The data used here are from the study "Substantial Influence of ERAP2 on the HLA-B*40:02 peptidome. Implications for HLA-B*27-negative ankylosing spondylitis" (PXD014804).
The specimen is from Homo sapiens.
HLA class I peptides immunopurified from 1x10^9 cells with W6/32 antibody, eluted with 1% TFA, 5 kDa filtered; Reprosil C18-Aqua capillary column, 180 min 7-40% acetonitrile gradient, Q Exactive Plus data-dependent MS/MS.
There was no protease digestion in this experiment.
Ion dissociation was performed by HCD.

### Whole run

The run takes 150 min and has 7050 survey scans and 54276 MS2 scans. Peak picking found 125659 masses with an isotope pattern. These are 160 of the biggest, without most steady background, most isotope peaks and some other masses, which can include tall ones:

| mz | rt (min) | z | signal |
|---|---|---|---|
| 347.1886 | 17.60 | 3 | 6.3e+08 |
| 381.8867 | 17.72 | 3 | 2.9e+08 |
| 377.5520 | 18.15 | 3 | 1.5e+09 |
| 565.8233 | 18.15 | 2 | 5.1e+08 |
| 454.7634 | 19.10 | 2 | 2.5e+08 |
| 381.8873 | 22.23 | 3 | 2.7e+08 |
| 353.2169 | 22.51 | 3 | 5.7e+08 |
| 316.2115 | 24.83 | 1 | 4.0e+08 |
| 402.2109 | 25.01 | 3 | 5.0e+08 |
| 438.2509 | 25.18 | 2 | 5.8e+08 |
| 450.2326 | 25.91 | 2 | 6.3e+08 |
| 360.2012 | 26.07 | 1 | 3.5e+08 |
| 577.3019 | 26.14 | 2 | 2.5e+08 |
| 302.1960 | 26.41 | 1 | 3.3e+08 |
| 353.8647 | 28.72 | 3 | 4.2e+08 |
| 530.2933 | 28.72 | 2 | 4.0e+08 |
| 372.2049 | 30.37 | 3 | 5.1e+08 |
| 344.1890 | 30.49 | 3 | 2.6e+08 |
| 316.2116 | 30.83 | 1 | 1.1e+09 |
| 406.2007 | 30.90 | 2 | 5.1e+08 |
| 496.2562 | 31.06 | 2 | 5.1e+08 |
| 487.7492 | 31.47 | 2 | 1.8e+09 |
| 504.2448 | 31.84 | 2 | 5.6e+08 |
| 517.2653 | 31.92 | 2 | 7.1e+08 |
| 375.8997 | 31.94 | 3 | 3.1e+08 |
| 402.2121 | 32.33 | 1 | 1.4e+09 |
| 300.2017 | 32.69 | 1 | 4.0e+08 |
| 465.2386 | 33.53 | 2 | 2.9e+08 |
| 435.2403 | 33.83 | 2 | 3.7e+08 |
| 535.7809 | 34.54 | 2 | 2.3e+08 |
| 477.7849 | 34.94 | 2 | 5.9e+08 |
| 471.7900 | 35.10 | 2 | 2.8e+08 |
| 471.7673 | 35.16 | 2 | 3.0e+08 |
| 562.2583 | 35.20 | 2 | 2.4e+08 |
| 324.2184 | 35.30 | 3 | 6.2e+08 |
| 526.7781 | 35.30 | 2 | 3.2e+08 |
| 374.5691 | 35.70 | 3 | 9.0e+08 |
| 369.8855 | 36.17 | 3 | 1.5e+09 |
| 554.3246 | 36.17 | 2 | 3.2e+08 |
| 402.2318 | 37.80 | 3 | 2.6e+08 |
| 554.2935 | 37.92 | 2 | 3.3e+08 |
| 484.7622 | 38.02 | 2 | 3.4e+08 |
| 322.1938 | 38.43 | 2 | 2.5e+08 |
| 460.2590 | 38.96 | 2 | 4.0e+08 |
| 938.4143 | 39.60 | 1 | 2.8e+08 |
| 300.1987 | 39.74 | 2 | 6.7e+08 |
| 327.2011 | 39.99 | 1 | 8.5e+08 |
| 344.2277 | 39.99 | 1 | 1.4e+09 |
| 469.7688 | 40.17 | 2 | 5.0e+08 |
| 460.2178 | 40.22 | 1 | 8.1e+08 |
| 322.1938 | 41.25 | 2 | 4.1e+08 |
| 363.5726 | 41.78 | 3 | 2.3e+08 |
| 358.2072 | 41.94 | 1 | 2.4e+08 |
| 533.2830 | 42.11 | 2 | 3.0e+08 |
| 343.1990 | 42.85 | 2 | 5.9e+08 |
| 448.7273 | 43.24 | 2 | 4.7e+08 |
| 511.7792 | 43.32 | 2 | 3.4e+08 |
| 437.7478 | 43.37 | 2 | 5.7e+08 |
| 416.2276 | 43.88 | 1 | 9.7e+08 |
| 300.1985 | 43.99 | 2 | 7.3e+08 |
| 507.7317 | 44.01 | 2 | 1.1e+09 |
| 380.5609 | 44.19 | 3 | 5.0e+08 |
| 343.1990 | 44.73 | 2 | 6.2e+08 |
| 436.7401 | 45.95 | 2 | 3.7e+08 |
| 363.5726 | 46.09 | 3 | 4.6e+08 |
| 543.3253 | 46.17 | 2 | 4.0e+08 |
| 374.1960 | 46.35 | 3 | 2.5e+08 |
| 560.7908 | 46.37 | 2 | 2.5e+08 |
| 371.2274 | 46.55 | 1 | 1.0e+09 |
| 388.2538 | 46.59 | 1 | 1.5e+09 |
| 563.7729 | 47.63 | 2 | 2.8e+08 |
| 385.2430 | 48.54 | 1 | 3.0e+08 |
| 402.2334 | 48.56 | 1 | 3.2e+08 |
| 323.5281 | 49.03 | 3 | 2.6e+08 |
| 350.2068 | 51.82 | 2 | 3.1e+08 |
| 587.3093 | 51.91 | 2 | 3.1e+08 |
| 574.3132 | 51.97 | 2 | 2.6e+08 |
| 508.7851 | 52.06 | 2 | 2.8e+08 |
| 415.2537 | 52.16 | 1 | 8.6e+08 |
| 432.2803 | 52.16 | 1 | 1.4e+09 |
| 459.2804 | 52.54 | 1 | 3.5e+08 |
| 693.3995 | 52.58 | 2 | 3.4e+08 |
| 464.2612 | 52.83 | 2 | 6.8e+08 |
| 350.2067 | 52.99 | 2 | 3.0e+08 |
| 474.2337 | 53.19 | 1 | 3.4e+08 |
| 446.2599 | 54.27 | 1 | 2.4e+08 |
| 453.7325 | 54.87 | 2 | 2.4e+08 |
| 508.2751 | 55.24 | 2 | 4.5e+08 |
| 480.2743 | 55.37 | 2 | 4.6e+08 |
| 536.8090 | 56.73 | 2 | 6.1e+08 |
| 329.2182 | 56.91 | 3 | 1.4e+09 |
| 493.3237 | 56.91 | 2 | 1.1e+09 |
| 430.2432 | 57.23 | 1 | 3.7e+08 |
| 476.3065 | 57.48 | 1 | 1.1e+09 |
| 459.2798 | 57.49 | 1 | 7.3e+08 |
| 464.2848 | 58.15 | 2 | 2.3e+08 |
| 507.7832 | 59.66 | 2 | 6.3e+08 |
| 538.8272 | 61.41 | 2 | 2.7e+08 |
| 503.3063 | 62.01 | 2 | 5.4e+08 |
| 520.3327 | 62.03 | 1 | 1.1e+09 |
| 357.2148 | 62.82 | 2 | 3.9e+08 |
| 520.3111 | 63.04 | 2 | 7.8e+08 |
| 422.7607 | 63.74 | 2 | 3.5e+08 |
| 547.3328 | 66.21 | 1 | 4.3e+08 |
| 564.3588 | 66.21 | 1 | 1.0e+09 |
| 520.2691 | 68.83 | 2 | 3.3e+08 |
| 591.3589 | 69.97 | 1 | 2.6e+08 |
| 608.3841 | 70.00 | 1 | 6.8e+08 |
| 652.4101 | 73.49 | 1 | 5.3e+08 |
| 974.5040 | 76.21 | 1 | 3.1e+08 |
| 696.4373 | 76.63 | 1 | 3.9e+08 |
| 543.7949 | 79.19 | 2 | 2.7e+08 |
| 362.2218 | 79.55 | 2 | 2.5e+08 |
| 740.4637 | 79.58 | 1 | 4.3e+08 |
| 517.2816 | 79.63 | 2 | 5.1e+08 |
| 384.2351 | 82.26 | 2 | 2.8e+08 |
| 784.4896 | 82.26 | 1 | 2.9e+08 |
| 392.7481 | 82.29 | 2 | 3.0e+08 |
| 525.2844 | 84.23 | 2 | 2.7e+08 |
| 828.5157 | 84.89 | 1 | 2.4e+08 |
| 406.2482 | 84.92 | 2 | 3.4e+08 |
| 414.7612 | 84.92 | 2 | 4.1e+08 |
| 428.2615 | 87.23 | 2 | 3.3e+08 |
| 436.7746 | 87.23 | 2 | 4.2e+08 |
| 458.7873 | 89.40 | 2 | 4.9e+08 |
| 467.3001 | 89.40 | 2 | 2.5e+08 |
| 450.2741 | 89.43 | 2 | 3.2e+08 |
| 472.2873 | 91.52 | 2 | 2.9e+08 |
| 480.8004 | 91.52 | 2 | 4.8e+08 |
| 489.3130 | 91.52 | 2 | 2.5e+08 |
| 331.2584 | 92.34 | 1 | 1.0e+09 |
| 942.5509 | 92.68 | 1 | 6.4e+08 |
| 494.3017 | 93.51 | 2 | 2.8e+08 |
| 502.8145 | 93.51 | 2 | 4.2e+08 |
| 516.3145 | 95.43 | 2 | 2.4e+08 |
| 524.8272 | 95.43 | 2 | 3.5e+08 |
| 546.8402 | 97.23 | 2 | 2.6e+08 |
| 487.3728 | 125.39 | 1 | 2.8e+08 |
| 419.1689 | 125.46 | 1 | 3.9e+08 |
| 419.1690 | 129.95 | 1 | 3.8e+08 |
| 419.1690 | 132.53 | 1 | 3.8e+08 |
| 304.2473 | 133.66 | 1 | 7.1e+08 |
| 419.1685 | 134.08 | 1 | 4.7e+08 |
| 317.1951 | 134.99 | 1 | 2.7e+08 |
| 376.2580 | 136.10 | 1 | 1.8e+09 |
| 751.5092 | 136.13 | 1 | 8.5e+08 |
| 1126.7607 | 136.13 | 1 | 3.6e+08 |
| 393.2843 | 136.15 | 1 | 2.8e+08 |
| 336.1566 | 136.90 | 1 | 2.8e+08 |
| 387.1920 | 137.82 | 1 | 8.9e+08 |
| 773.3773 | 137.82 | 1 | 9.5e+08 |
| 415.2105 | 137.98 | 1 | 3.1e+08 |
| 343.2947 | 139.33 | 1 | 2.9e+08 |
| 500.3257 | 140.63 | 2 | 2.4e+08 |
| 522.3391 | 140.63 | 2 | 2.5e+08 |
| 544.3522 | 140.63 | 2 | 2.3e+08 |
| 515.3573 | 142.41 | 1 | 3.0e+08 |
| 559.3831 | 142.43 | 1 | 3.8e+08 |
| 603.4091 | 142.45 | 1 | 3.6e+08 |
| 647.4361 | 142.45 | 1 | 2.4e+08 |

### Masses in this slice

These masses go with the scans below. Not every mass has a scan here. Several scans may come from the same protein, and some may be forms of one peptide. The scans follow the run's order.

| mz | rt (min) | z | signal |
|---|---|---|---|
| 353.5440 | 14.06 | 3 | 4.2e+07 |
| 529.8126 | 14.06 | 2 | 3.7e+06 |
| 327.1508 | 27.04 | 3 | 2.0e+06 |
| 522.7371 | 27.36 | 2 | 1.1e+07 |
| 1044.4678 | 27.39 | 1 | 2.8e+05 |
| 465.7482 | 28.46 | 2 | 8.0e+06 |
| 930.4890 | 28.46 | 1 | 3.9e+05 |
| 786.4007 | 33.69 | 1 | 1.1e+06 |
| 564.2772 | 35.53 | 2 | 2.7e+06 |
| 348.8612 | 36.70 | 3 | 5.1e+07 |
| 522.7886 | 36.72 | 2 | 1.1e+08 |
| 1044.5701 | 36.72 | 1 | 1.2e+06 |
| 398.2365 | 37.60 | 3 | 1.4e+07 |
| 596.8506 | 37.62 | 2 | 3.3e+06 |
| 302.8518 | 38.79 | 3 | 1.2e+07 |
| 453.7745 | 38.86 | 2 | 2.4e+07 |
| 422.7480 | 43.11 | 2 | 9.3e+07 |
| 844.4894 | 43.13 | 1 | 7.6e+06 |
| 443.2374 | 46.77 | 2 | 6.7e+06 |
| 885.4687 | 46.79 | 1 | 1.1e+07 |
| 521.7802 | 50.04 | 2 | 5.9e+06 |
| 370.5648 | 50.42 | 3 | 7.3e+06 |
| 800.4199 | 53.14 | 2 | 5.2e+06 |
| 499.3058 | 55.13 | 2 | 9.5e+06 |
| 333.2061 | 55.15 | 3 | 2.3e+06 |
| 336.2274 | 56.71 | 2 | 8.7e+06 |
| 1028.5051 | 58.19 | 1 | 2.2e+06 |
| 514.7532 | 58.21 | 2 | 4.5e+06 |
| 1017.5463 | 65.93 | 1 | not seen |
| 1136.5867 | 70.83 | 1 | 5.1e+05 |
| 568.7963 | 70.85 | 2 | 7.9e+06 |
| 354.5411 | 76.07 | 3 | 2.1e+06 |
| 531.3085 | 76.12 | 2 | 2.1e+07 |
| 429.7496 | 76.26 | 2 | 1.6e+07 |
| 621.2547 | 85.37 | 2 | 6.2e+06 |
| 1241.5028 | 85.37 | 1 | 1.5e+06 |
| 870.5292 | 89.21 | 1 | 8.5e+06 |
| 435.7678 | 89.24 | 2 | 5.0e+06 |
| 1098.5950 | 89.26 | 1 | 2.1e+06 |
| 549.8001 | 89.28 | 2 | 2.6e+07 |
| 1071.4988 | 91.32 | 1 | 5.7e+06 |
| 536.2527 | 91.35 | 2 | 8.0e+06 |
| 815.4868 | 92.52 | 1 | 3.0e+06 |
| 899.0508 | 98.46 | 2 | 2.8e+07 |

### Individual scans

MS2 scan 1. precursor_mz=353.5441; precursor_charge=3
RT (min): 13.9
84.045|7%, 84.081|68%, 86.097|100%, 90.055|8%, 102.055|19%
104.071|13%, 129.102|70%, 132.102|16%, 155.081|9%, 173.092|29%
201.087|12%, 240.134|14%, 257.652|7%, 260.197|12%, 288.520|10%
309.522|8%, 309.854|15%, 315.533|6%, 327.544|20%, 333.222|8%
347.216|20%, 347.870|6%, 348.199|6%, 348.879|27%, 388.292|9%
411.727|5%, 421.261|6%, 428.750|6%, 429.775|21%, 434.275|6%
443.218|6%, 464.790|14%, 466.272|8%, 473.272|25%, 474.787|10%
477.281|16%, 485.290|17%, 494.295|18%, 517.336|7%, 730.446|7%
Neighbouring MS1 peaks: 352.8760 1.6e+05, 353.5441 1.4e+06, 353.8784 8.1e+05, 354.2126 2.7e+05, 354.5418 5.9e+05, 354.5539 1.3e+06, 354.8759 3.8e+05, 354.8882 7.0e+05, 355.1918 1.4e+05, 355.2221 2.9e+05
Peptide call: AEKNVEKKI, 99%
Peak annotations: 86.097 [immonium L/I], 84.081 [immonium K-NH3], 173.092 [a2], 429.775 [y7++], 102.055 [immonium E], 494.295 [y8++], 485.290 [y8-H2O++], 132.102 [y1], 201.087 [b2], 260.197 [y2], 388.292 [y3], 730.446 [y6], 84.045 [immonium E-H2O], 517.336 [y4], 347.870 [prec-NH3+++], 421.261 [y7-NH3++]

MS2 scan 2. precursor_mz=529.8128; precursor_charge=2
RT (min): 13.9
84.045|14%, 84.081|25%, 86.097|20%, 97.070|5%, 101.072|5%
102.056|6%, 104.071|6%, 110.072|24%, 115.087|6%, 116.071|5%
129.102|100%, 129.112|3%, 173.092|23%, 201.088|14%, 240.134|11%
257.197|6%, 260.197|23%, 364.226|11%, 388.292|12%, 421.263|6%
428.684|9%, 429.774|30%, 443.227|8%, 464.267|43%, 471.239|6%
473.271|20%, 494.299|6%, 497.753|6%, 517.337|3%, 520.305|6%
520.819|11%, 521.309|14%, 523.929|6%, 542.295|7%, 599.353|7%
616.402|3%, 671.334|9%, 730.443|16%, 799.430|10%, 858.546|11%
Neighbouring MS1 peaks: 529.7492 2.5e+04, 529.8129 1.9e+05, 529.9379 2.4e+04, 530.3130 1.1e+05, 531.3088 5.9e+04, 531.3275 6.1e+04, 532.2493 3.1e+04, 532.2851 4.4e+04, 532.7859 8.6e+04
Same neutral mass as scan 1, at another charge and at about the same time. Recurring here: scan 1's b2, y2, y3, y4, y6, y7++ and y8++.
Peptide call: AEKNVEKKI, 99%
Peak annotations: 464.267 [b8++], 429.774 [y7++], 84.081 [immonium K-NH3], 260.197 [y2], 173.092 [a2], 86.097 [immonium L/I], 730.443 [y6], 84.045 [immonium E-H2O], 201.088 [b2], 521.309 [prec-NH3++], 388.292 [y3], 858.546 [y7], 799.430 [b7], 671.334 [b6], 443.227 [b4], 542.295 [b5], 102.056 [immonium E], 257.197 [internal KK], 494.299 [y8++], 421.263 [y7-NH3++], 517.337 [y4], 616.402 [y5]

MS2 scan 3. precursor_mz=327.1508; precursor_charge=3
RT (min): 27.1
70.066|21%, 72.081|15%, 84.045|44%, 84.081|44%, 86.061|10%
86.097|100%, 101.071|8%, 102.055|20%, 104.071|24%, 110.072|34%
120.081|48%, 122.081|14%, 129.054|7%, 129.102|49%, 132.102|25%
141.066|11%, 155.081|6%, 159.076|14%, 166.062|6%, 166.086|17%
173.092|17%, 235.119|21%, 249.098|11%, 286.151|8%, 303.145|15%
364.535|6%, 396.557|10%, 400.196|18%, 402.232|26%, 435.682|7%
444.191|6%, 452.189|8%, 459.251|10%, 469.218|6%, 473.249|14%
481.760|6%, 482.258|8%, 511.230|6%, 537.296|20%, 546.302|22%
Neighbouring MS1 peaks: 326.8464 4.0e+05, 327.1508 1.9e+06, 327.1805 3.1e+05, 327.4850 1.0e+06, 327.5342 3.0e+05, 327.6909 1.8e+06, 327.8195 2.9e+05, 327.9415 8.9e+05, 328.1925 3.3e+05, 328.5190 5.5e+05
Peptide call: GEHQQPHF, 99%
Peak annotations: 120.081 [immonium F], 84.045 [immonium E-H2O], 110.072 [immonium H], 70.066 [immonium P], 102.055 [immonium E], 400.196 [y3], 166.086 [y1], 303.145 [y2], 159.076 [a2], 452.189 [b4], 101.071 [immonium Q], 511.230 [y4-NH3]

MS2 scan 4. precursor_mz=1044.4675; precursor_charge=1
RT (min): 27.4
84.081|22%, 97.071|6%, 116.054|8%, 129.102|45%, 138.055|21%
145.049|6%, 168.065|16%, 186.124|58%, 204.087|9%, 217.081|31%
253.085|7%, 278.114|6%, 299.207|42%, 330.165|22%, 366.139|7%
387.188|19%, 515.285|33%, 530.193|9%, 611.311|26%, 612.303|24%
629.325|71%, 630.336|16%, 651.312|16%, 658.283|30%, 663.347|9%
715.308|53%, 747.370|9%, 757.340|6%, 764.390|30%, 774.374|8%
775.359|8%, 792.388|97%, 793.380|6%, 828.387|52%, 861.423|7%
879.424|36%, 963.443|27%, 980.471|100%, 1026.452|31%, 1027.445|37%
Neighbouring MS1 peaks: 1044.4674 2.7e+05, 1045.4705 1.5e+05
Peptide call: SEIGKNYSM[+15.9949], 99%
Peak annotations: 980.471 [prec-CH4SO], 792.388 [b7], 629.325 [b6], 186.124 [internal GK], 715.308 [y6], 828.387 [y7], 299.207 [internal IGK], 1027.445 [prec-NH3], 879.424 [b8], 515.285 [b5], 1026.452 [prec-H2O], 217.081 [b2], 764.390 [a7], 658.283 [y5], 611.311 [b6-H2O], 612.303 [b6-NH3], 84.081 [immonium K-NH3], 330.165 [b3], 387.188 [b4], 651.312 [y6-CH4SO], 530.193 [y4], 775.359 [b7-NH3], 774.374 [b7-H2O], 253.085 [y2], 278.114 [internal NY]

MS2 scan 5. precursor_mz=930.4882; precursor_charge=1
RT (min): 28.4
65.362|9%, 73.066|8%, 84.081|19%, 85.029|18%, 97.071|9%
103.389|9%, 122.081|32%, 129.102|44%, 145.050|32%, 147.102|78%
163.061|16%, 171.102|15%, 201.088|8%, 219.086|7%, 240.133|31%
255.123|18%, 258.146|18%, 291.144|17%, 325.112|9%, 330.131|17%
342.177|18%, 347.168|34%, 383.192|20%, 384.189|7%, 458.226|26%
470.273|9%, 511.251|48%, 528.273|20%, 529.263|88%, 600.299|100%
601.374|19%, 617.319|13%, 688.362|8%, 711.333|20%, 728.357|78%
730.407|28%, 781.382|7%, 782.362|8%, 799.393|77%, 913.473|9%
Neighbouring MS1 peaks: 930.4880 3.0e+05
Peptide call: AEEKAAQAL, 99%
Peak annotations: 600.299 [b6], 529.263 [b5], 728.357 [b7], 799.393 [b8], 511.251 [b5-H2O], 240.133 [internal EK-H2O], 730.407 [y7], 458.226 [b4], 711.333 [b7-NH3], 84.081 [immonium K-NH3], 601.374 [y6], 258.146 [internal EK], 342.177 [internal AAQA], 330.131 [b3], 913.473 [prec-NH3], 201.088 [b2], 782.362 [b8-NH3], 781.382 [b8-H2O]

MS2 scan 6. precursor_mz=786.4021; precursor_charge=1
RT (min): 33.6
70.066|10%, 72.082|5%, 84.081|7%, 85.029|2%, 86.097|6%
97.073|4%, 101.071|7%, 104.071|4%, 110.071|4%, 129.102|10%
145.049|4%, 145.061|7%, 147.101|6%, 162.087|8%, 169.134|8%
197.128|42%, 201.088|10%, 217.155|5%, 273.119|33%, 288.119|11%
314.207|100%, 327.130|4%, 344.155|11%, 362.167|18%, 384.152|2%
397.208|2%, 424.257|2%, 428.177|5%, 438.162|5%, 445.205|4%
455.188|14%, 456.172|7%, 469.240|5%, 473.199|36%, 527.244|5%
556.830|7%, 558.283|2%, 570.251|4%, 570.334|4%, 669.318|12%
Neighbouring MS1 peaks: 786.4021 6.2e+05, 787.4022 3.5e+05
Peptide call: AESGQPVV, 99%
Peak annotations: 314.207 [y3], 197.128 [internal PV], 473.199 [b5], 273.119 [internal SGQ], 455.188 [b5-H2O], 669.318 [b7], 288.119 [b3], 70.066 [immonium P], 201.088 [b2], 169.134 [internal PV-CO], 456.172 [b5-NH3], 145.061 [internal SG], 101.071 [immonium Q], 217.155 [y2], 72.082 [immonium V], 445.205 [a5], 327.130 [b4-H2O], 570.251 [b6], 424.257 [y4-H2O]

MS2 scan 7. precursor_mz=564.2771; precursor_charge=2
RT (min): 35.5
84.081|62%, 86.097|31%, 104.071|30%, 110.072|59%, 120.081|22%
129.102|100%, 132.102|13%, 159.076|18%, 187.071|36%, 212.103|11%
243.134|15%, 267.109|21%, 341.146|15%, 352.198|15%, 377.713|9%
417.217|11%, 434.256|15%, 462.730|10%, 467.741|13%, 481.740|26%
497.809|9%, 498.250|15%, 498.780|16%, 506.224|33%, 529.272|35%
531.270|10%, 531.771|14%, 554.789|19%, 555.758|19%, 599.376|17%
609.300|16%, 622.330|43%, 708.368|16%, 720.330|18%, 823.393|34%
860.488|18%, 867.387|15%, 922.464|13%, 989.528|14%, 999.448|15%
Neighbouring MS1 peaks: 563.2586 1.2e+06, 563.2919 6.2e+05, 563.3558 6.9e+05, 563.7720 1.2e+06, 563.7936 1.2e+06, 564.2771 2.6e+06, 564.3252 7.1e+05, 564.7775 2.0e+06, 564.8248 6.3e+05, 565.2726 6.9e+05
Peptide call: KDLQHPNEF, 98%
Peak annotations: 84.081 [immonium K-NH3], 110.072 [immonium H], 622.330 [b5], 506.224 [y4], 86.097 [immonium L/I], 481.740 [b8++], 120.081 [immonium F], 999.448 [y8], 341.146 [internal PNE], 417.217 [b7++]

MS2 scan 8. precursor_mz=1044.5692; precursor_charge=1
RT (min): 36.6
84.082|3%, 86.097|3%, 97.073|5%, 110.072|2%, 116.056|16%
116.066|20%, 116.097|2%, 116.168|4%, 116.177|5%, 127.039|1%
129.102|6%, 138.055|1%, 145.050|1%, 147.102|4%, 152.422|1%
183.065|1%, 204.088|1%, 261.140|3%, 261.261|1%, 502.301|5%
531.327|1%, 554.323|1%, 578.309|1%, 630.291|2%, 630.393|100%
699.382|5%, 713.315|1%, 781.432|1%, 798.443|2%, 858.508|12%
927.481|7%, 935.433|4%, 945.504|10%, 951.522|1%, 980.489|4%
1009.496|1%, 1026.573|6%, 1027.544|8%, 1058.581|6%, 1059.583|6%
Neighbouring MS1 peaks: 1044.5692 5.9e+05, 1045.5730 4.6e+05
Peptide call: GEIDKRVEV, 99%
Peak annotations: 630.393 [y5], 858.508 [y7], 1027.544 [prec-NH3], 927.481 [b8], 1026.573 [prec-H2O], 502.301 [y4], 699.382 [b6], 84.082 [immonium K-NH3], 86.097 [immonium L/I], 798.443 [b7], 781.432 [b7-NH3]

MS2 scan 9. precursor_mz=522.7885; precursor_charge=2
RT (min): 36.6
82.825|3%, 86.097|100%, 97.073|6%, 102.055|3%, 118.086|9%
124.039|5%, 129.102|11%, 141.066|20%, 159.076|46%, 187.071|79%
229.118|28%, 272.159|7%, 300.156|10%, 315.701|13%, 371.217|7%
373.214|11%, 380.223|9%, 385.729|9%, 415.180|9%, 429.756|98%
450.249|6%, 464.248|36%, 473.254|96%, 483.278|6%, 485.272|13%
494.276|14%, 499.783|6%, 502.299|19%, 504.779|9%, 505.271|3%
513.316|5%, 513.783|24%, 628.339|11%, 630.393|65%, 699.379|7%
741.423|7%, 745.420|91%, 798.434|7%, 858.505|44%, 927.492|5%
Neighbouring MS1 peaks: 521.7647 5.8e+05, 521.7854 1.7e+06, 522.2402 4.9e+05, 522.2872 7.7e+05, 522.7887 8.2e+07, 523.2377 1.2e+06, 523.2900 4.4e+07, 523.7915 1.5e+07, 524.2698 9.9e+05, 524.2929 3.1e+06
Same neutral mass as scan 8, in a different charge state and at about the same time. Shared peaks include that scan's b6, b8, y4, y5 and y7.
Peptide call: GEIDKRVEV, 99%
Peak annotations: 86.097 [immonium L/I], 429.756 [y7++], 745.420 [y6], 187.071 [b2], 630.393 [y5], 159.076 [a2], 858.505 [y7], 464.248 [b8++], 229.118 [y2-H2O], 513.783 [prec-H2O++], 502.299 [y4], 494.276 [y8++], 315.701 [y5++], 485.272 [y4-NH3], 373.214 [y6++], 300.156 [b3], 415.180 [b4], 118.086 [y1], 699.379 [b6], 272.159 [a3], 513.316 [internal IDKR], 927.492 [b8], 102.055 [immonium E]

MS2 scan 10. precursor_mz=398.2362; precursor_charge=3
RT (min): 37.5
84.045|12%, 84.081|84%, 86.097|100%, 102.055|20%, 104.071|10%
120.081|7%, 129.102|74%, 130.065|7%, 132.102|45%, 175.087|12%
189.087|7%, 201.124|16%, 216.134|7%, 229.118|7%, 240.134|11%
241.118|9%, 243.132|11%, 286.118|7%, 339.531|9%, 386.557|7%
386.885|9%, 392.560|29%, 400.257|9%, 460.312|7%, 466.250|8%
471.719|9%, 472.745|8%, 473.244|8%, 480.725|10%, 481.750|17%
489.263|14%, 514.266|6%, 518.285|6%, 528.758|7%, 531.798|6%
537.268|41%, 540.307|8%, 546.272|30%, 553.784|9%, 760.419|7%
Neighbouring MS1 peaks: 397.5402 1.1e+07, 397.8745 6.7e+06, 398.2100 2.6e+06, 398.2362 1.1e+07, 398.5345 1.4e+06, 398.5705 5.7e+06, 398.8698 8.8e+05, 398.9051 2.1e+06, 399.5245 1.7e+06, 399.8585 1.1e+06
Peptide call: KEFEKASKIL, 45%; else KALSEFGSKII, 15%
The evidence is split between these peptides.
Peak annotations (best match): 86.097 [immonium L/I], 84.081 [immonium K-NH3], 132.102 [y1], 392.560 [prec-NH3+++], 102.055 [immonium E], 84.045 [immonium E-H2O], 240.134 [b2-H2O], 241.118 [b2-NH3], 400.257 [internal ASKI], 466.250 [b8-NH3++], 120.081 [immonium F], 460.312 [y4]

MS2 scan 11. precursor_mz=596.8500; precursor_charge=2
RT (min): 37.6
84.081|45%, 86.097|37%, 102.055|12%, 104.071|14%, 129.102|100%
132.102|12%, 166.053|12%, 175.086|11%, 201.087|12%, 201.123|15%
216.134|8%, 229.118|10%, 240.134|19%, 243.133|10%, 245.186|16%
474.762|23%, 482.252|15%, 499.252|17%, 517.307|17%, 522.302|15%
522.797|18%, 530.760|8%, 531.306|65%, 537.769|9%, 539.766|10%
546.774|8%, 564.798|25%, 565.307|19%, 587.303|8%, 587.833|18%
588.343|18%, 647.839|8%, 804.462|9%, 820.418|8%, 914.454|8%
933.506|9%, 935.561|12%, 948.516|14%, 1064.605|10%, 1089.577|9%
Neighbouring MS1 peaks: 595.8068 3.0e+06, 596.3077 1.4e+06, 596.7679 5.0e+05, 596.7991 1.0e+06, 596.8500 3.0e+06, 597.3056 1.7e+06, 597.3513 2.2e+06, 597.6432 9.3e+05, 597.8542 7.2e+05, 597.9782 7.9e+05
Peptide call: KEFEKASKIL, 95%
Peak annotations: 531.306 [b9++], 84.081 [immonium K-NH3], 86.097 [immonium L/I], 474.762 [b8++], 240.134 [b2-H2O], 522.797 [b9-NH3++], 588.343 [prec-NH3++], 245.186 [y2], 522.302 [b9-H2O++], 948.516 [b8], 935.561 [y8], 132.102 [y1], 102.055 [immonium E], 1064.605 [y9], 820.418 [b7]

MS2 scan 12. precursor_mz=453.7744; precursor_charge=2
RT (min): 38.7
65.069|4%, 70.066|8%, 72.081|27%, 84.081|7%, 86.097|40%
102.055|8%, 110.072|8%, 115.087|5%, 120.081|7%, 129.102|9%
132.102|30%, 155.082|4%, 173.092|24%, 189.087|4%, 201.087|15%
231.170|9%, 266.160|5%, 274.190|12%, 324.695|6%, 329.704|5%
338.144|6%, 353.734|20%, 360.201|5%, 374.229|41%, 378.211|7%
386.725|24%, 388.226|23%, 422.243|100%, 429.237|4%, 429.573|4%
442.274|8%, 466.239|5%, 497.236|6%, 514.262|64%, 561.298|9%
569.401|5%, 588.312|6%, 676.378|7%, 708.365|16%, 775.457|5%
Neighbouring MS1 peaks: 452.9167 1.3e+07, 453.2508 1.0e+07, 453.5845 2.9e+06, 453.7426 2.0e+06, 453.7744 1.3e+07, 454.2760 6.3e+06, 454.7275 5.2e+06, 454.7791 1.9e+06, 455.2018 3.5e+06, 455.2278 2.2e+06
Peptide call: AEHKPLVL, 99%
Peak annotations: 86.097 [immonium L/I], 132.102 [y1], 72.081 [immonium V], 173.092 [a2], 388.226 [b7++], 353.734 [y6++], 201.087 [b2], 231.170 [y2], 70.066 [immonium P], 110.072 [immonium H], 102.055 [immonium E], 676.378 [b6], 84.081 [immonium K-NH3], 338.144 [b3], 466.239 [b4], 569.401 [y5]

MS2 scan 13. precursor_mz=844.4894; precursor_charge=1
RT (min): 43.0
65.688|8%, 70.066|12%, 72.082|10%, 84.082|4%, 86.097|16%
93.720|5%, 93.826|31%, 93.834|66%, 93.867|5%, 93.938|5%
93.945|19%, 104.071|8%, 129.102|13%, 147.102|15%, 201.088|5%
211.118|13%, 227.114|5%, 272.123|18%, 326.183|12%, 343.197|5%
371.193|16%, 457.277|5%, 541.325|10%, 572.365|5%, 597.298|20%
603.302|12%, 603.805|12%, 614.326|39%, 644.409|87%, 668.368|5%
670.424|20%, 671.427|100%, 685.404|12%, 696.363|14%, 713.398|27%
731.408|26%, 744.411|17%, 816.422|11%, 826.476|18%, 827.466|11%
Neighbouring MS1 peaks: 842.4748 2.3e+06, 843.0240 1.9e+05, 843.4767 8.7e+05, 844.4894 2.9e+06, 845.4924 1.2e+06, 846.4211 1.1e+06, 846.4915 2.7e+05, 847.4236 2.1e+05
Peptide call: AEAVSRVL, 99%
Peak annotations: 644.409 [y6], 614.326 [b6], 713.398 [b7], 597.298 [b6-NH3], 826.476 [prec-H2O], 272.123 [b3], 371.193 [b4], 86.097 [immonium L/I], 696.363 [b7-NH3], 685.404 [a7], 827.466 [prec-NH3], 72.082 [immonium V], 457.277 [y4-NH3], 343.197 [a4], 201.088 [b2]

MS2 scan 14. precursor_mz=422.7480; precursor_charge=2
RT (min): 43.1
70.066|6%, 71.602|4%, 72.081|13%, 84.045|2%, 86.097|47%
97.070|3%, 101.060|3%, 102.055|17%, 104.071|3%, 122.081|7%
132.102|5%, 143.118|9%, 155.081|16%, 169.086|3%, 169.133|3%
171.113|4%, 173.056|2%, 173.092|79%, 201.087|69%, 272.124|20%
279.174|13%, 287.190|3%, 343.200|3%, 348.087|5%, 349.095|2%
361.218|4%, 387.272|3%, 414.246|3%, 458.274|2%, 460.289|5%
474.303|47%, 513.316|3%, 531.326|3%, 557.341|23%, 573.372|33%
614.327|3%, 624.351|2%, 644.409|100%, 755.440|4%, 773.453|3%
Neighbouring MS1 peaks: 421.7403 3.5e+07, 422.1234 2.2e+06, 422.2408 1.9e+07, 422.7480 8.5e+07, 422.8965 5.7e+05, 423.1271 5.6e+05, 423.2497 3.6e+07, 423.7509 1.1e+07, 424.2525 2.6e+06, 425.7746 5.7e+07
The same neutral mass as scan 13, in a different charge state and at about the same time. The peaks in common include scan 13's b2, b3, b6 and y6.
Peptide call: AEAVSRVL, 99%
Peak annotations: 644.409 [y6], 173.092 [a2], 201.087 [b2], 86.097 [immonium L/I], 474.303 [y4], 573.372 [y5], 272.124 [b3], 102.055 [immonium E], 72.081 [immonium V], 143.118 [internal AV-CO], 132.102 [y1], 755.440 [y7-H2O], 171.113 [internal AV], 773.453 [y7], 387.272 [y3], 287.190 [y5++], 414.246 [internal AVSR], 614.327 [b6], 84.045 [immonium E-H2O]

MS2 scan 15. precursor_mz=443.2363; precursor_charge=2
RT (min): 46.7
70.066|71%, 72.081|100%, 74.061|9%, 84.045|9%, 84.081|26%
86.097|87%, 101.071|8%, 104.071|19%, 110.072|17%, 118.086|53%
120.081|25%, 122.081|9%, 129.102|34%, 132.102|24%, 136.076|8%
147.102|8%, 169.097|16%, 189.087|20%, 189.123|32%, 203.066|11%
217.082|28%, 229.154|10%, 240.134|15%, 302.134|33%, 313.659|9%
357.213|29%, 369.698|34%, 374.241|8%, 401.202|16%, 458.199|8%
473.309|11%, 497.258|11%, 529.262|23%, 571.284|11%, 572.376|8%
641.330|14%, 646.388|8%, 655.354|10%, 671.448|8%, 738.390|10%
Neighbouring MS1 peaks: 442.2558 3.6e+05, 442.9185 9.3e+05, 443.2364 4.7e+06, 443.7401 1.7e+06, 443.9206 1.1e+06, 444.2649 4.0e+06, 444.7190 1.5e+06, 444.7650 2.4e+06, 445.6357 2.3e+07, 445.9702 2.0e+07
Peptide call: SDVVQPAAV, 99%
Peak annotations: 72.081 [immonium V], 70.066 [immonium P], 118.086 [y1], 302.134 [b3], 189.123 [y2], 357.213 [y4], 529.262 [b5], 169.097 [internal PA], 401.202 [b4], 240.134 [internal PAA], 203.066 [b2], 84.045 [immonium Q-NH3], 101.071 [immonium Q]

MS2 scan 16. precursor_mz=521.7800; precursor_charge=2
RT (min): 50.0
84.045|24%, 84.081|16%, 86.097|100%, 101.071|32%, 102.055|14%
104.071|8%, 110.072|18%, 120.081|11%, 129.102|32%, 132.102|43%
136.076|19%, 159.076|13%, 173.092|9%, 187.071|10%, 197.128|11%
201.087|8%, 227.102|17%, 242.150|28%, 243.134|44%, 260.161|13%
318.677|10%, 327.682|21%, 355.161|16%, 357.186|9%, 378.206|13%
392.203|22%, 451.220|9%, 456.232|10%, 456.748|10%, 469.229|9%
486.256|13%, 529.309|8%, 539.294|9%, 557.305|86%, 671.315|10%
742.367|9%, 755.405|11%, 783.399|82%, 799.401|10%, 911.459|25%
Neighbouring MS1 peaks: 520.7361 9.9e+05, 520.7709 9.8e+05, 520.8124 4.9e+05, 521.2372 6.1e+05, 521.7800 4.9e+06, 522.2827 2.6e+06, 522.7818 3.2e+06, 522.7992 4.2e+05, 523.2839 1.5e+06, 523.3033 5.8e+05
Peptide call: AERLSPEQL, 99%
Peak annotations: 86.097 [immonium L/I], 557.305 [b5], 783.399 [b7], 243.134 [y2-NH3], 132.102 [y1], 101.071 [immonium Q], 242.150 [y2-H2O], 911.459 [b8], 84.045 [immonium E-H2O], 392.203 [b7++], 327.682 [b6++], 227.102 [internal PE], 355.161 [internal PEQ], 102.055 [immonium E], 260.161 [y2], 486.256 [y4], 755.405 [a7], 456.232 [b8++], 318.677 [b6-H2O++], 539.294 [b5-H2O], 469.229 [y4-NH3], 173.092 [a2], 357.186 [b3], 201.087 [b2], 529.309 [a5]

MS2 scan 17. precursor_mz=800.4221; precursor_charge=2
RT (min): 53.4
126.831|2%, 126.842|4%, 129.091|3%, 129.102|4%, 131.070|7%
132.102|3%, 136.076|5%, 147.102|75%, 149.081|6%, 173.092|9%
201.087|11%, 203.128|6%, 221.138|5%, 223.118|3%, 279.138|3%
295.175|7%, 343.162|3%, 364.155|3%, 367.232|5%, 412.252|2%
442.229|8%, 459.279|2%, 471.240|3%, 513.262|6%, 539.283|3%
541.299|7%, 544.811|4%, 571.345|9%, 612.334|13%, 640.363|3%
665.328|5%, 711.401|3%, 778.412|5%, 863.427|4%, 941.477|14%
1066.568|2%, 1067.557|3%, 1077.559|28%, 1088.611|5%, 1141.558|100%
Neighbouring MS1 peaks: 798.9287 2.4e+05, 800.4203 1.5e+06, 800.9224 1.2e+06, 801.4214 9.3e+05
Peptide call: not identified

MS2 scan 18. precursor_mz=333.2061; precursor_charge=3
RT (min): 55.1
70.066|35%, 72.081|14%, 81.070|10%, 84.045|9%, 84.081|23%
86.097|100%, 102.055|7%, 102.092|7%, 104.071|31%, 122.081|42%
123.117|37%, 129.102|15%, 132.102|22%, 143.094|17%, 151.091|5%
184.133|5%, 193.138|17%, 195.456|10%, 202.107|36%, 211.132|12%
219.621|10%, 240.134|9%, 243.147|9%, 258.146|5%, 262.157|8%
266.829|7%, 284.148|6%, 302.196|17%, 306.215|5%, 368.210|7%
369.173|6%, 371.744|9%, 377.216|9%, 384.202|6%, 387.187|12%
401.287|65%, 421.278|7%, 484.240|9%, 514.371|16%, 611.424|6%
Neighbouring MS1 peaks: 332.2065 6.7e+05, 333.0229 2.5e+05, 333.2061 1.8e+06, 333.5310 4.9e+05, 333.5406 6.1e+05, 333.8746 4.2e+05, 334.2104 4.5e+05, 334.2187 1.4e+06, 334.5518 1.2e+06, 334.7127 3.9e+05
Peptide call: KEEPIRLL, 99%
Peak annotations: 86.097 [immonium L/I], 401.287 [y3], 70.066 [immonium P], 84.081 [immonium K-NH3], 132.102 [y1], 514.371 [y4], 387.187 [b3], 84.045 [immonium E-H2O], 484.240 [b4], 240.134 [b2-H2O], 377.216 [b6++], 102.055 [immonium E], 368.210 [b6-H2O++], 611.424 [y5], 369.173 [b3-H2O], 258.146 [b2], 306.215 [y5++]

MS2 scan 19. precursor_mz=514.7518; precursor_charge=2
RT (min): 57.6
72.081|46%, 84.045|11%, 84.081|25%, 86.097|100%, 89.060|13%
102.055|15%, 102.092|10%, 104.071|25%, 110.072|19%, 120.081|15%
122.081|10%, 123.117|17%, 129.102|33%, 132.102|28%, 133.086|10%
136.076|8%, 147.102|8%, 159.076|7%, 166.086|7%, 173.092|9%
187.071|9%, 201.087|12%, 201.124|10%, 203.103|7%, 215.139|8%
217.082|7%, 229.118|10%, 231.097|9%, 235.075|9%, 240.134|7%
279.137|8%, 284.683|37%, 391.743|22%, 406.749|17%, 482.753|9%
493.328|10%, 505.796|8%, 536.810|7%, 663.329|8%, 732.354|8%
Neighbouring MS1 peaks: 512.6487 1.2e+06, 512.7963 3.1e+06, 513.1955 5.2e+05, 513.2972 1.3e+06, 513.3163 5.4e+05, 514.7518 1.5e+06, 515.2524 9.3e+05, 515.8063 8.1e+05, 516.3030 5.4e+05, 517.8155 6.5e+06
Peptide call: KEYEISM[+15.9949]L, 90%
Peak annotations: 86.097 [immonium L/I], 132.102 [y1], 84.081 [immonium K-NH3], 102.055 [immonium E], 84.045 [immonium E-H2O], 482.753 [prec-CH4SO++], 732.354 [b6-H2O], 136.076 [immonium Y], 279.137 [y2], 215.139 [y2-CH4SO], 663.329 [b5], 240.134 [b2-H2O]

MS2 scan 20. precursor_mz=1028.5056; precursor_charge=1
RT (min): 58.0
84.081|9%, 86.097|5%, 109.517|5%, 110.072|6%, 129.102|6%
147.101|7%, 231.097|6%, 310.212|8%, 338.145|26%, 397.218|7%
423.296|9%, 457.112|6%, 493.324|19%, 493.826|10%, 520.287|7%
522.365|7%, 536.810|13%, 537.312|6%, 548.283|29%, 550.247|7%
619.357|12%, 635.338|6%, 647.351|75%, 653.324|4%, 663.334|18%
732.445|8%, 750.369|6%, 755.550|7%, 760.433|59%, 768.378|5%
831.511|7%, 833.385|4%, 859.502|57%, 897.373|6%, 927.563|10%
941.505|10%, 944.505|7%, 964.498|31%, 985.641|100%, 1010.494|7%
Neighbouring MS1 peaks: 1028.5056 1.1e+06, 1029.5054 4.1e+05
Peptide call: KEYEISM[+15.9949]L, 90%
Peak annotations: 964.498 [prec-CH4SO], 663.334 [b5], 84.081 [immonium K-NH3], 550.247 [b4], 1010.494 [prec-H2O], 750.369 [b6], 635.338 [a5], 86.097 [immonium L/I]

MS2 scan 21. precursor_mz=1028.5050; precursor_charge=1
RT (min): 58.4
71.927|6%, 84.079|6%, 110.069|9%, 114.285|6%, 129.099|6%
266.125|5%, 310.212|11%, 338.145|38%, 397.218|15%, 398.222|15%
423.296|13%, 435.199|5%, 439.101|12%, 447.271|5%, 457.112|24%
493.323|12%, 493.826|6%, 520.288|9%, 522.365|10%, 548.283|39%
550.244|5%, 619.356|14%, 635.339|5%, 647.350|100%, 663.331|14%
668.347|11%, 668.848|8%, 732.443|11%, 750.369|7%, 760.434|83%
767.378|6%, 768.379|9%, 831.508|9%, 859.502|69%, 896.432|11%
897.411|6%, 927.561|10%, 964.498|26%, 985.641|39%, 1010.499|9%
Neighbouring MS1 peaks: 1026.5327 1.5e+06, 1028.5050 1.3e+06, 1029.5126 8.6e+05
The same precursor as scan 20 and at about the same time. Recurring here: that scan's b4, b5 and b6.
Peptide call: KEYEISM[+15.9949]L, 90%
Peak annotations: 964.498 [prec-CH4SO], 663.331 [b5], 1010.499 [prec-H2O], 750.369 [b6], 897.411 [b7], 550.244 [b4], 635.339 [a5]

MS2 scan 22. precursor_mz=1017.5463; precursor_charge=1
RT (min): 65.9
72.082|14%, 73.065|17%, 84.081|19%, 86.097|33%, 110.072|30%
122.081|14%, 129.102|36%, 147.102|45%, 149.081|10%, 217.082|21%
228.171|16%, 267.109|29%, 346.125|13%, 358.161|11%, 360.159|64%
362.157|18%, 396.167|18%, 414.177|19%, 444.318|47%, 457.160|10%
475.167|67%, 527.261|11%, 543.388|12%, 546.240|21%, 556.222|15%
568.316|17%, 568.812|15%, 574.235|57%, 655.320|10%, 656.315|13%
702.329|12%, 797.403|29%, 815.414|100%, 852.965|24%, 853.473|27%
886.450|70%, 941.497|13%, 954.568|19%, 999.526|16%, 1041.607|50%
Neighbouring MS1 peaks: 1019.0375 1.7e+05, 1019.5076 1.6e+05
Peptide call: SEEEVKLAL, 99%
Peak annotations: 815.414 [b7], 886.450 [b8], 475.167 [b4], 574.235 [b5], 444.318 [y4], 86.097 [immonium L/I], 797.403 [b7-H2O], 546.240 [a5], 217.082 [b2], 84.081 [immonium K-NH3], 999.526 [prec-H2O], 228.171 [internal VK], 556.222 [b5-H2O], 72.082 [immonium V], 346.125 [b3], 543.388 [y5], 702.329 [b6], 358.161 [internal EEV], 457.160 [b4-H2O]

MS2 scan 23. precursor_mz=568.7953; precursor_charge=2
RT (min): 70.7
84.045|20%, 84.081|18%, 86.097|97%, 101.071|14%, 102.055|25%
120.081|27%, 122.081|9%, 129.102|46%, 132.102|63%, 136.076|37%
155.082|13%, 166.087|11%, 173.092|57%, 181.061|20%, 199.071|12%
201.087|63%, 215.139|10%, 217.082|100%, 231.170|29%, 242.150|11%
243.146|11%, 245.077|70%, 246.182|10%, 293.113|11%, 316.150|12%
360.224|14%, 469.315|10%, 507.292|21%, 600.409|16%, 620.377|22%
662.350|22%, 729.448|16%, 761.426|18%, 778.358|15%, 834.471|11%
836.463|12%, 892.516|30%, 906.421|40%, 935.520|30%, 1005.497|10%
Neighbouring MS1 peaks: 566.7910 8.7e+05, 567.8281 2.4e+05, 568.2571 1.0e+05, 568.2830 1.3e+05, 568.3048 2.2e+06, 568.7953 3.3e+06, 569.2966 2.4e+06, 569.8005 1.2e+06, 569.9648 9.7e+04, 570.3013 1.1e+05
Peptide call: DEYEKLQVL, 99%
Peak annotations: 217.082 [a2], 86.097 [immonium L/I], 245.077 [b2], 132.102 [y1], 906.421 [b7], 136.076 [immonium Y], 892.516 [y7], 231.170 [y2], 102.055 [immonium E], 84.045 [immonium E-H2O], 84.081 [immonium K-NH3], 729.448 [y6], 600.409 [y5], 778.358 [b6], 101.071 [immonium Q], 293.113 [internal EY], 242.150 [internal LQ], 469.315 [internal KLQV], 1005.497 [b8]

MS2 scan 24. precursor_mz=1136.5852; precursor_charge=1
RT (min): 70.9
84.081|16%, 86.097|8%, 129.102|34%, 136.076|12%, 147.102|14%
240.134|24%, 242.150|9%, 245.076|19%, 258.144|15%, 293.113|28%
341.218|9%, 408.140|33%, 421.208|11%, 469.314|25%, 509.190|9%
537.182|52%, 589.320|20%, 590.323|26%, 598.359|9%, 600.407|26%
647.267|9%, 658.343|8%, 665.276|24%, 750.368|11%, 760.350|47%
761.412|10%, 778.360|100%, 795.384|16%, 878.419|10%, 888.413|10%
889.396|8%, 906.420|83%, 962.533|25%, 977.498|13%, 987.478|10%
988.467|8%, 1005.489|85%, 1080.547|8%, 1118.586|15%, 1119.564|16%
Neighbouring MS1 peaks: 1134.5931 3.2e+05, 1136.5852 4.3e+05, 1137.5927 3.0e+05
Same neutral mass as scan 23, in a different charge state and at about the same time. Shared peaks include scan 23's b2, b6, b7, b8 and y5.
Peptide call: DEYEKLQVL, 99%
Peak annotations: 778.360 [b6], 1005.489 [b8], 906.420 [b7], 537.182 [b4], 760.350 [b6-H2O], 408.140 [b3], 293.113 [internal EY], 600.407 [y5], 469.314 [internal KLQV], 665.276 [b5], 240.134 [internal EK-H2O], 245.076 [b2], 1119.564 [prec-NH3], 84.081 [immonium K-NH3], 258.144 [internal EK], 977.498 [a8], 136.076 [immonium Y], 421.208 [internal YEK], 750.368 [a6], 888.413 [b7-H2O], 987.478 [b8-H2O], 878.419 [a7], 647.267 [b5-H2O], 341.218 [y3-H2O], 242.150 [internal LQ], 509.190 [a4], 86.097 [immonium L/I], 889.396 [b7-NH3], 988.467 [b8-NH3]

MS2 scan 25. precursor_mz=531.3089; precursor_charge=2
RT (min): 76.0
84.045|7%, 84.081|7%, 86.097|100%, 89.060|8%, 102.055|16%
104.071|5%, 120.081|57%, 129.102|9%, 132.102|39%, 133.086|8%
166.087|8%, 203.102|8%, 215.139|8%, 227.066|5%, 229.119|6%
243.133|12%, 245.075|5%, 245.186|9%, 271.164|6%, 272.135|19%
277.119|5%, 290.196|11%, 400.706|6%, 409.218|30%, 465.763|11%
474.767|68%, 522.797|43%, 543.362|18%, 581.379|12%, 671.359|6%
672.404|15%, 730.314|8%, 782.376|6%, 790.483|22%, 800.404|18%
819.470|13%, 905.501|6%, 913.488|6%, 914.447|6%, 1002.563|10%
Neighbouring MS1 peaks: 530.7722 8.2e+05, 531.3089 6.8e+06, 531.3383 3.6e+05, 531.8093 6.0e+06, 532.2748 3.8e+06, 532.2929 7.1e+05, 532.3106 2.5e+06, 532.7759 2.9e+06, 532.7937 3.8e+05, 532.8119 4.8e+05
Peptide call: RDIRFELL, 99%
Peak annotations: 86.097 [immonium L/I], 120.081 [immonium F], 522.797 [prec-NH3++], 132.102 [y1], 409.218 [b6++], 790.483 [y6], 272.135 [b2], 800.404 [b6-NH3], 102.055 [immonium E], 243.133 [internal EL], 465.763 [b7++], 245.186 [y2], 215.139 [internal EL-CO], 84.045 [immonium E-H2O], 229.119 [internal DI], 913.488 [b7-NH3], 671.359 [b5-NH3], 400.706 [b6-NH3++], 905.501 [y7], 271.164 [b4++], 277.119 [internal FE]

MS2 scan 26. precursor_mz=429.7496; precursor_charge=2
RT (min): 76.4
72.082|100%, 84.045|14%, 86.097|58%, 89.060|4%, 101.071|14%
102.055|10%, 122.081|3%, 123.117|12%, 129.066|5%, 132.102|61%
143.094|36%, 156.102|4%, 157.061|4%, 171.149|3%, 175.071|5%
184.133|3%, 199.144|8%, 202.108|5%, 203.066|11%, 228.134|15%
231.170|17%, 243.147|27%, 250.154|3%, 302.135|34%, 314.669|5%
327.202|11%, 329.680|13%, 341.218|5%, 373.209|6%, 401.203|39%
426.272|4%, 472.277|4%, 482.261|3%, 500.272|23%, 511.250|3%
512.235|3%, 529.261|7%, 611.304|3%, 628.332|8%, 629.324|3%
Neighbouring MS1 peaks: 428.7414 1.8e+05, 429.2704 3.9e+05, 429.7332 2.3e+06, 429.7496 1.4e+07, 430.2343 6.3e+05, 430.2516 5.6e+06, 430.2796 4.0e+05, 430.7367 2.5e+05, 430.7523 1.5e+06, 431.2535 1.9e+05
Peptide call: SDVVVQVL, 99%
Peak annotations: 72.082 [immonium V], 132.102 [y1], 86.097 [immonium L/I], 401.203 [b4], 302.135 [b3], 500.272 [b5], 231.170 [y2], 228.134 [internal VQ], 101.071 [immonium Q], 84.045 [immonium Q-NH3], 203.066 [b2], 327.202 [internal VVQ], 628.332 [b6], 199.144 [internal VV], 373.209 [a4], 175.071 [a2], 341.218 [y3-H2O], 472.277 [a5], 426.272 [internal VVVQ], 482.261 [b5-H2O], 611.304 [b6-NH3], 171.149 [internal VV-CO]

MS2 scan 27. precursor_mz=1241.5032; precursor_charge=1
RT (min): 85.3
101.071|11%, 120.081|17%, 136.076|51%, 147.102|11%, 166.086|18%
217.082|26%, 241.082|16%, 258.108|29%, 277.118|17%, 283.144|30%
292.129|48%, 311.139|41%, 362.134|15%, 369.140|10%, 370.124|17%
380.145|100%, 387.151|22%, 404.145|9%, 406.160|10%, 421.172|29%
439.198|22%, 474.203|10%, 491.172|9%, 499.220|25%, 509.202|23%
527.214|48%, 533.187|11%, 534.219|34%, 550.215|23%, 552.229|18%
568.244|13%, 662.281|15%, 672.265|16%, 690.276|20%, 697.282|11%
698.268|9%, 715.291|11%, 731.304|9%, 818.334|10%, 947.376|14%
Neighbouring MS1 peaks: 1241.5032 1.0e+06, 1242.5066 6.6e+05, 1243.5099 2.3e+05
Peptide call: SEYFYQEEF, 99%
Peak annotations: 380.145 [b3], 136.076 [immonium Y], 527.214 [b4], 292.129 [internal YQ], 311.139 [internal YF], 534.219 [y4-H2O], 283.144 [internal YF-CO], 421.172 [internal YQE], 258.108 [internal QE], 217.082 [b2], 499.220 [a4], 509.202 [b4-H2O], 550.215 [internal YQEE], 439.198 [internal FYQ], 387.151 [internal QEE], 690.276 [b5], 552.229 [y4], 166.086 [y1], 120.081 [immonium F], 277.118 [y2-H2O], 672.265 [b5-H2O], 662.281 [a5], 947.376 [b7], 697.282 [y5-H2O], 715.291 [y5], 101.071 [immonium Q], 474.203 [internal YFY], 406.160 [y3-H2O], 369.140 [internal QEE-H2O], 818.334 [b6], 698.268 [y5-NH3]

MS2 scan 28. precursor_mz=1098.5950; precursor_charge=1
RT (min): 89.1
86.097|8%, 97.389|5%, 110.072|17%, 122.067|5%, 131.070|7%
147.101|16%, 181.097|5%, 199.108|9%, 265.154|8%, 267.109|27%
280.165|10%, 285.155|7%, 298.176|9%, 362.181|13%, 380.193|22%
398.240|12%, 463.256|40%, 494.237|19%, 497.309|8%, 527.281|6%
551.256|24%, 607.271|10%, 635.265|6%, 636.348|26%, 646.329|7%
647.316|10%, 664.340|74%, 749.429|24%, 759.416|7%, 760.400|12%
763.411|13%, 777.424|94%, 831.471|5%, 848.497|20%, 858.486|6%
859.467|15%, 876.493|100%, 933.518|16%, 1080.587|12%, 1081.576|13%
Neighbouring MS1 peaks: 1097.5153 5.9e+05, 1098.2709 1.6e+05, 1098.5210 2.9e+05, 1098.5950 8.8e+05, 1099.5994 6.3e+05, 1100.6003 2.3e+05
Peptide call: HEINGLLVGF, 99%
Peak annotations: 876.493 [b8], 777.424 [b7], 664.340 [b6], 267.109 [b2], 636.348 [a6], 749.429 [a7], 551.256 [b5], 380.193 [b3], 848.497 [a8], 494.237 [b4], 110.072 [immonium H], 933.518 [b9], 859.467 [b8-NH3], 1081.576 [prec-NH3], 1080.587 [prec-H2O], 760.400 [b7-NH3], 398.240 [internal INGL], 647.316 [b6-NH3], 86.097 [immonium L/I], 646.329 [b6-H2O], 285.155 [internal ING], 759.416 [b7-H2O], 858.486 [b8-H2O]

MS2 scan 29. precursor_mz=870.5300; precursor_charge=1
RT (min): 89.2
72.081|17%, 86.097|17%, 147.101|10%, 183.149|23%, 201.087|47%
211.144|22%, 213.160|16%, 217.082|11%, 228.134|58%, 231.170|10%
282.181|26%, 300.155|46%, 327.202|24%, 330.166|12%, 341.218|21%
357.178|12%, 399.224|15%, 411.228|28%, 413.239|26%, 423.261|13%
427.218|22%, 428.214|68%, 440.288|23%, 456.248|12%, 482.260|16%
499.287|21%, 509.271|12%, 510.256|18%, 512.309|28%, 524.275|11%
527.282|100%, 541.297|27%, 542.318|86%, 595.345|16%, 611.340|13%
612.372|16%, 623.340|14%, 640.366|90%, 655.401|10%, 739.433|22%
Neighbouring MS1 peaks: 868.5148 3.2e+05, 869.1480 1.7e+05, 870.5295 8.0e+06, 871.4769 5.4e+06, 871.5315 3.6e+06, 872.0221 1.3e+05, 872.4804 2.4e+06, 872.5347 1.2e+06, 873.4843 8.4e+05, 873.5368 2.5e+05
Peptide call: AEVQVLVL, 95%
Peak annotations: 527.282 [b5], 640.366 [b6], 428.214 [b4], 228.134 [internal VQ], 201.087 [b2], 300.155 [b3], 327.202 [internal VQV], 440.288 [internal VQVL], 739.433 [b7], 341.218 [internal QVL], 499.287 [a5], 510.256 [b5-NH3], 86.097 [immonium L/I], 72.081 [immonium V], 612.372 [a6], 213.160 [y2-H2O], 623.340 [b6-NH3], 357.178 [internal EVQ], 509.271 [b5-H2O], 456.248 [internal EVQV], 231.170 [y2]
Probable co-eluting peptide: SELPIAEL/1 at m/z 871.48, with 217.082 [b2], 330.166 [b3], 427.218 [b4], 542.318 [y5], 611.340 [b6], 655.401 [y6]

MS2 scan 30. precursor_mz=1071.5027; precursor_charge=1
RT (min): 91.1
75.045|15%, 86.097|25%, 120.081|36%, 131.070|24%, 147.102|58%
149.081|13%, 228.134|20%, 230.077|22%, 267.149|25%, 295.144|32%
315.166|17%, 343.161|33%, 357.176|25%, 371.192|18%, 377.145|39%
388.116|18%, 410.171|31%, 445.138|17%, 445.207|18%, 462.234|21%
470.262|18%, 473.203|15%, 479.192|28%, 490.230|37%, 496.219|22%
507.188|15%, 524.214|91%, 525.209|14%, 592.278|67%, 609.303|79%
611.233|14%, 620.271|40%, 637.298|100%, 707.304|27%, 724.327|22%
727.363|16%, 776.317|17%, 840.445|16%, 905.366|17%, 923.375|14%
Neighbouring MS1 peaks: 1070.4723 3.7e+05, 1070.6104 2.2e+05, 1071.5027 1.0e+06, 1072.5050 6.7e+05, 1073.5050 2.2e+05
Peptide call: FFDNISSEL, 90%
Peak annotations: 637.298 [b5], 524.214 [b4], 609.303 [a5], 620.271 [b5-NH3], 377.145 [internal FDN], 490.230 [internal FDNI], 120.081 [immonium F], 343.161 [internal DNI], 295.144 [b2], 410.171 [b3], 707.304 [b6-NH3], 86.097 [immonium L/I], 267.149 [a2], 496.219 [a4], 724.327 [b6], 315.166 [internal NIS], 507.188 [b4-NH3], 923.375 [b8-NH3]

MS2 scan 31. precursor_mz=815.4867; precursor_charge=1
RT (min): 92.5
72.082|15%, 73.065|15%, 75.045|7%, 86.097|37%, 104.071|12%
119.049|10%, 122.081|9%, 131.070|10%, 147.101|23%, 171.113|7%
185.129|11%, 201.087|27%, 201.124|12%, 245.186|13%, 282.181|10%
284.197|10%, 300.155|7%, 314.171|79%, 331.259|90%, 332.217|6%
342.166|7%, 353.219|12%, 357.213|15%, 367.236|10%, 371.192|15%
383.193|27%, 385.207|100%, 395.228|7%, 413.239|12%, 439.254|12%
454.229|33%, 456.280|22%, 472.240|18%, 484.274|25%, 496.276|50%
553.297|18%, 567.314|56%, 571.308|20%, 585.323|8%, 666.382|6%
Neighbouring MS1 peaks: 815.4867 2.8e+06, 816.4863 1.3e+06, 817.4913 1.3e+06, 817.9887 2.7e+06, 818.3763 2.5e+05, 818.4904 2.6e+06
Peptide call: AEIVASLL, 60%; else AELAVSLL, 30%
The evidence is split between these peptides.
Peak annotations (best match): 314.171 [b3], 86.097 [immonium L/I], 201.087 [b2], 484.274 [b5], 456.280 [a5], 571.308 [b6], 553.297 [b6-H2O], 72.082 [immonium V], 245.186 [y2], 413.239 [b4], 284.197 [internal IVA], 395.228 [b4-H2O], 666.382 [b7-H2O], 332.217 [y3]

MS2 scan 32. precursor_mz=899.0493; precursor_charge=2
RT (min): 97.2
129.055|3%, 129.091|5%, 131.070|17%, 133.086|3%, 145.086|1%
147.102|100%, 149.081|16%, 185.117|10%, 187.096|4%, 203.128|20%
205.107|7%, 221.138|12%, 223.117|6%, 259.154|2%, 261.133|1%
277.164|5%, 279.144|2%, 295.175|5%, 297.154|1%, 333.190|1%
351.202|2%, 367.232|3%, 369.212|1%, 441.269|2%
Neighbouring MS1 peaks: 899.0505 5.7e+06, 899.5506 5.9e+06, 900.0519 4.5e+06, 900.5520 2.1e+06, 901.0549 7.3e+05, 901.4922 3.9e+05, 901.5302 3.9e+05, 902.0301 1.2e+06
Peptide call: no peptide assigned

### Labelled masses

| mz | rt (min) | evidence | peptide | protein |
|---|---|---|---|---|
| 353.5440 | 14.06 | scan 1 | AEKNVEKKI | RPL13A |
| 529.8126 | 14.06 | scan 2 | AEKNVEKKI | RPL13A |
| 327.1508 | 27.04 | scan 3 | GEHQQPHF | NUP205 |
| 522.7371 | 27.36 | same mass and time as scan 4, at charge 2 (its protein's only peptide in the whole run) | SEIGKNYSM[+15.9949] | PIAS2 (rests on one peptide) |
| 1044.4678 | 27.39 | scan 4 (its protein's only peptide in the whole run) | SEIGKNYSM[+15.9949] | PIAS2 (rests on one peptide) |
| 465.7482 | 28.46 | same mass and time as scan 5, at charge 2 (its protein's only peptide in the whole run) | AEEKAAQAL | SLC19A1 (rests on one peptide) |
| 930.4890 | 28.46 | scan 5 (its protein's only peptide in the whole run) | AEEKAAQAL | SLC19A1 (rests on one peptide) |
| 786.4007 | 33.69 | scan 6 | AESGQPVV | CEP20 |
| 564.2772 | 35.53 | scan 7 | KDLQHPNEF | COPB1 |
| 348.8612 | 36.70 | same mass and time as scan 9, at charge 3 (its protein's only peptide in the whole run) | GEIDKRVEV | CPEB4 (rests on one peptide) |
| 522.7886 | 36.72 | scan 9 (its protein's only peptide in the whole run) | GEIDKRVEV | CPEB4 (rests on one peptide) |
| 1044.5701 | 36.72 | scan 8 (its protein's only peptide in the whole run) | GEIDKRVEV | CPEB4 (rests on one peptide) |
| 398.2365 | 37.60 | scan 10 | KEFEKASKIL (only a guess) | TERF2, if the peptide is right |
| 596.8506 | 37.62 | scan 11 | KEFEKASKIL | TERF2 |
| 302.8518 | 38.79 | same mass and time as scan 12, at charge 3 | AEHKPLVL | DYNC1H1 |
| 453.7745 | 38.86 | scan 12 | AEHKPLVL | DYNC1H1 |
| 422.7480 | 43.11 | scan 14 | AEAVSRVL | ATOX1 |
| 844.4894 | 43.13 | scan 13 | AEAVSRVL | ATOX1 |
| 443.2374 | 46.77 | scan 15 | SDVVQPAAV | LSM14B |
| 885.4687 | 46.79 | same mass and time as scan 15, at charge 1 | SDVVQPAAV | LSM14B |
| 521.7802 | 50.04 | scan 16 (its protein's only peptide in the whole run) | AERLSPEQL | PHKG2 (rests on one peptide) |
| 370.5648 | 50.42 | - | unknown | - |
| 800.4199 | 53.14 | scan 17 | unknown | - |
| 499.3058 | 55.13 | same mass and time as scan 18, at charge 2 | KEEPIRLL | SMG6 |
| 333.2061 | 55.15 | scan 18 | KEEPIRLL | SMG6 |
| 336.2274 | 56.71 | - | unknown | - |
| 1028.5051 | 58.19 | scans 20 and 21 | KEYEISM[+15.9949]L | NUP205 |
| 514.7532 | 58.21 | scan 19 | KEYEISM[+15.9949]L | NUP205 |
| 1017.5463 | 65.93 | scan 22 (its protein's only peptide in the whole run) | SEEEVKLAL | HNRNPH2 (rests on one peptide) |
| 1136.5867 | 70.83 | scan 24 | DEYEKLQVL | DYNC1H1 |
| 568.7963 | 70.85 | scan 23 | DEYEKLQVL | DYNC1H1 |
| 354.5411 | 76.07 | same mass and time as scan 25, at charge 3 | RDIRFELL | PSMC2 |
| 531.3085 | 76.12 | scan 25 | RDIRFELL | PSMC2 |
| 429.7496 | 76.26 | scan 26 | SDVVVQVL | GNL2 |
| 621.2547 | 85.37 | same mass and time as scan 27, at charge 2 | SEYFYQEEF | NUP205 |
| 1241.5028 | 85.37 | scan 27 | SEYFYQEEF | NUP205 |
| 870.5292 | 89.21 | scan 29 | AEVQVLVL | RPL13A |
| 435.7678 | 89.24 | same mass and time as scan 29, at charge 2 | AEVQVLVL | RPL13A |
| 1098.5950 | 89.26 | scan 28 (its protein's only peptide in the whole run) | HEINGLLVGF | NTHL1 (rests on one peptide) |
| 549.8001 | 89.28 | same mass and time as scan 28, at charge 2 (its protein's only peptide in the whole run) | HEINGLLVGF | NTHL1 (rests on one peptide) |
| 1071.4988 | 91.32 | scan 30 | FFDNISSEL | LSM14B |
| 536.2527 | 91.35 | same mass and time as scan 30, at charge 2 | FFDNISSEL | LSM14B |
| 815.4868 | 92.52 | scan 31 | AEIVASLL (uncertain) | - |
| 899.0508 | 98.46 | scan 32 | unknown | - |

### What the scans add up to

- Scans 1, 2 and 29: 2 peptides of Large ribosomal subunit protein uL13 (RPL13A, P40429). These scans cover residues 2-9 and 181-189 of its 203 residues.
- Scans 3, 19, 20, 21 and 27: 3 peptides of Nuclear pore complex protein Nup205 (NUP205, Q92621). These scans cover residues 115-122, 379-387 and 1103-1110 of its 2012 residues.
- Scans 12, 23 and 24: 2 peptides of Cytoplasmic dynein 1 heavy chain 1 (DYNC1H1, Q14204). These scans cover residues 425-433 and 2586-2593 of its 4646 residues.
- Scans 15 and 30: 2 peptides of Protein LSM14 homolog B (LSM14B, Q9BX40). These scans cover residues 198-206 and 318-326 of its 385 residues.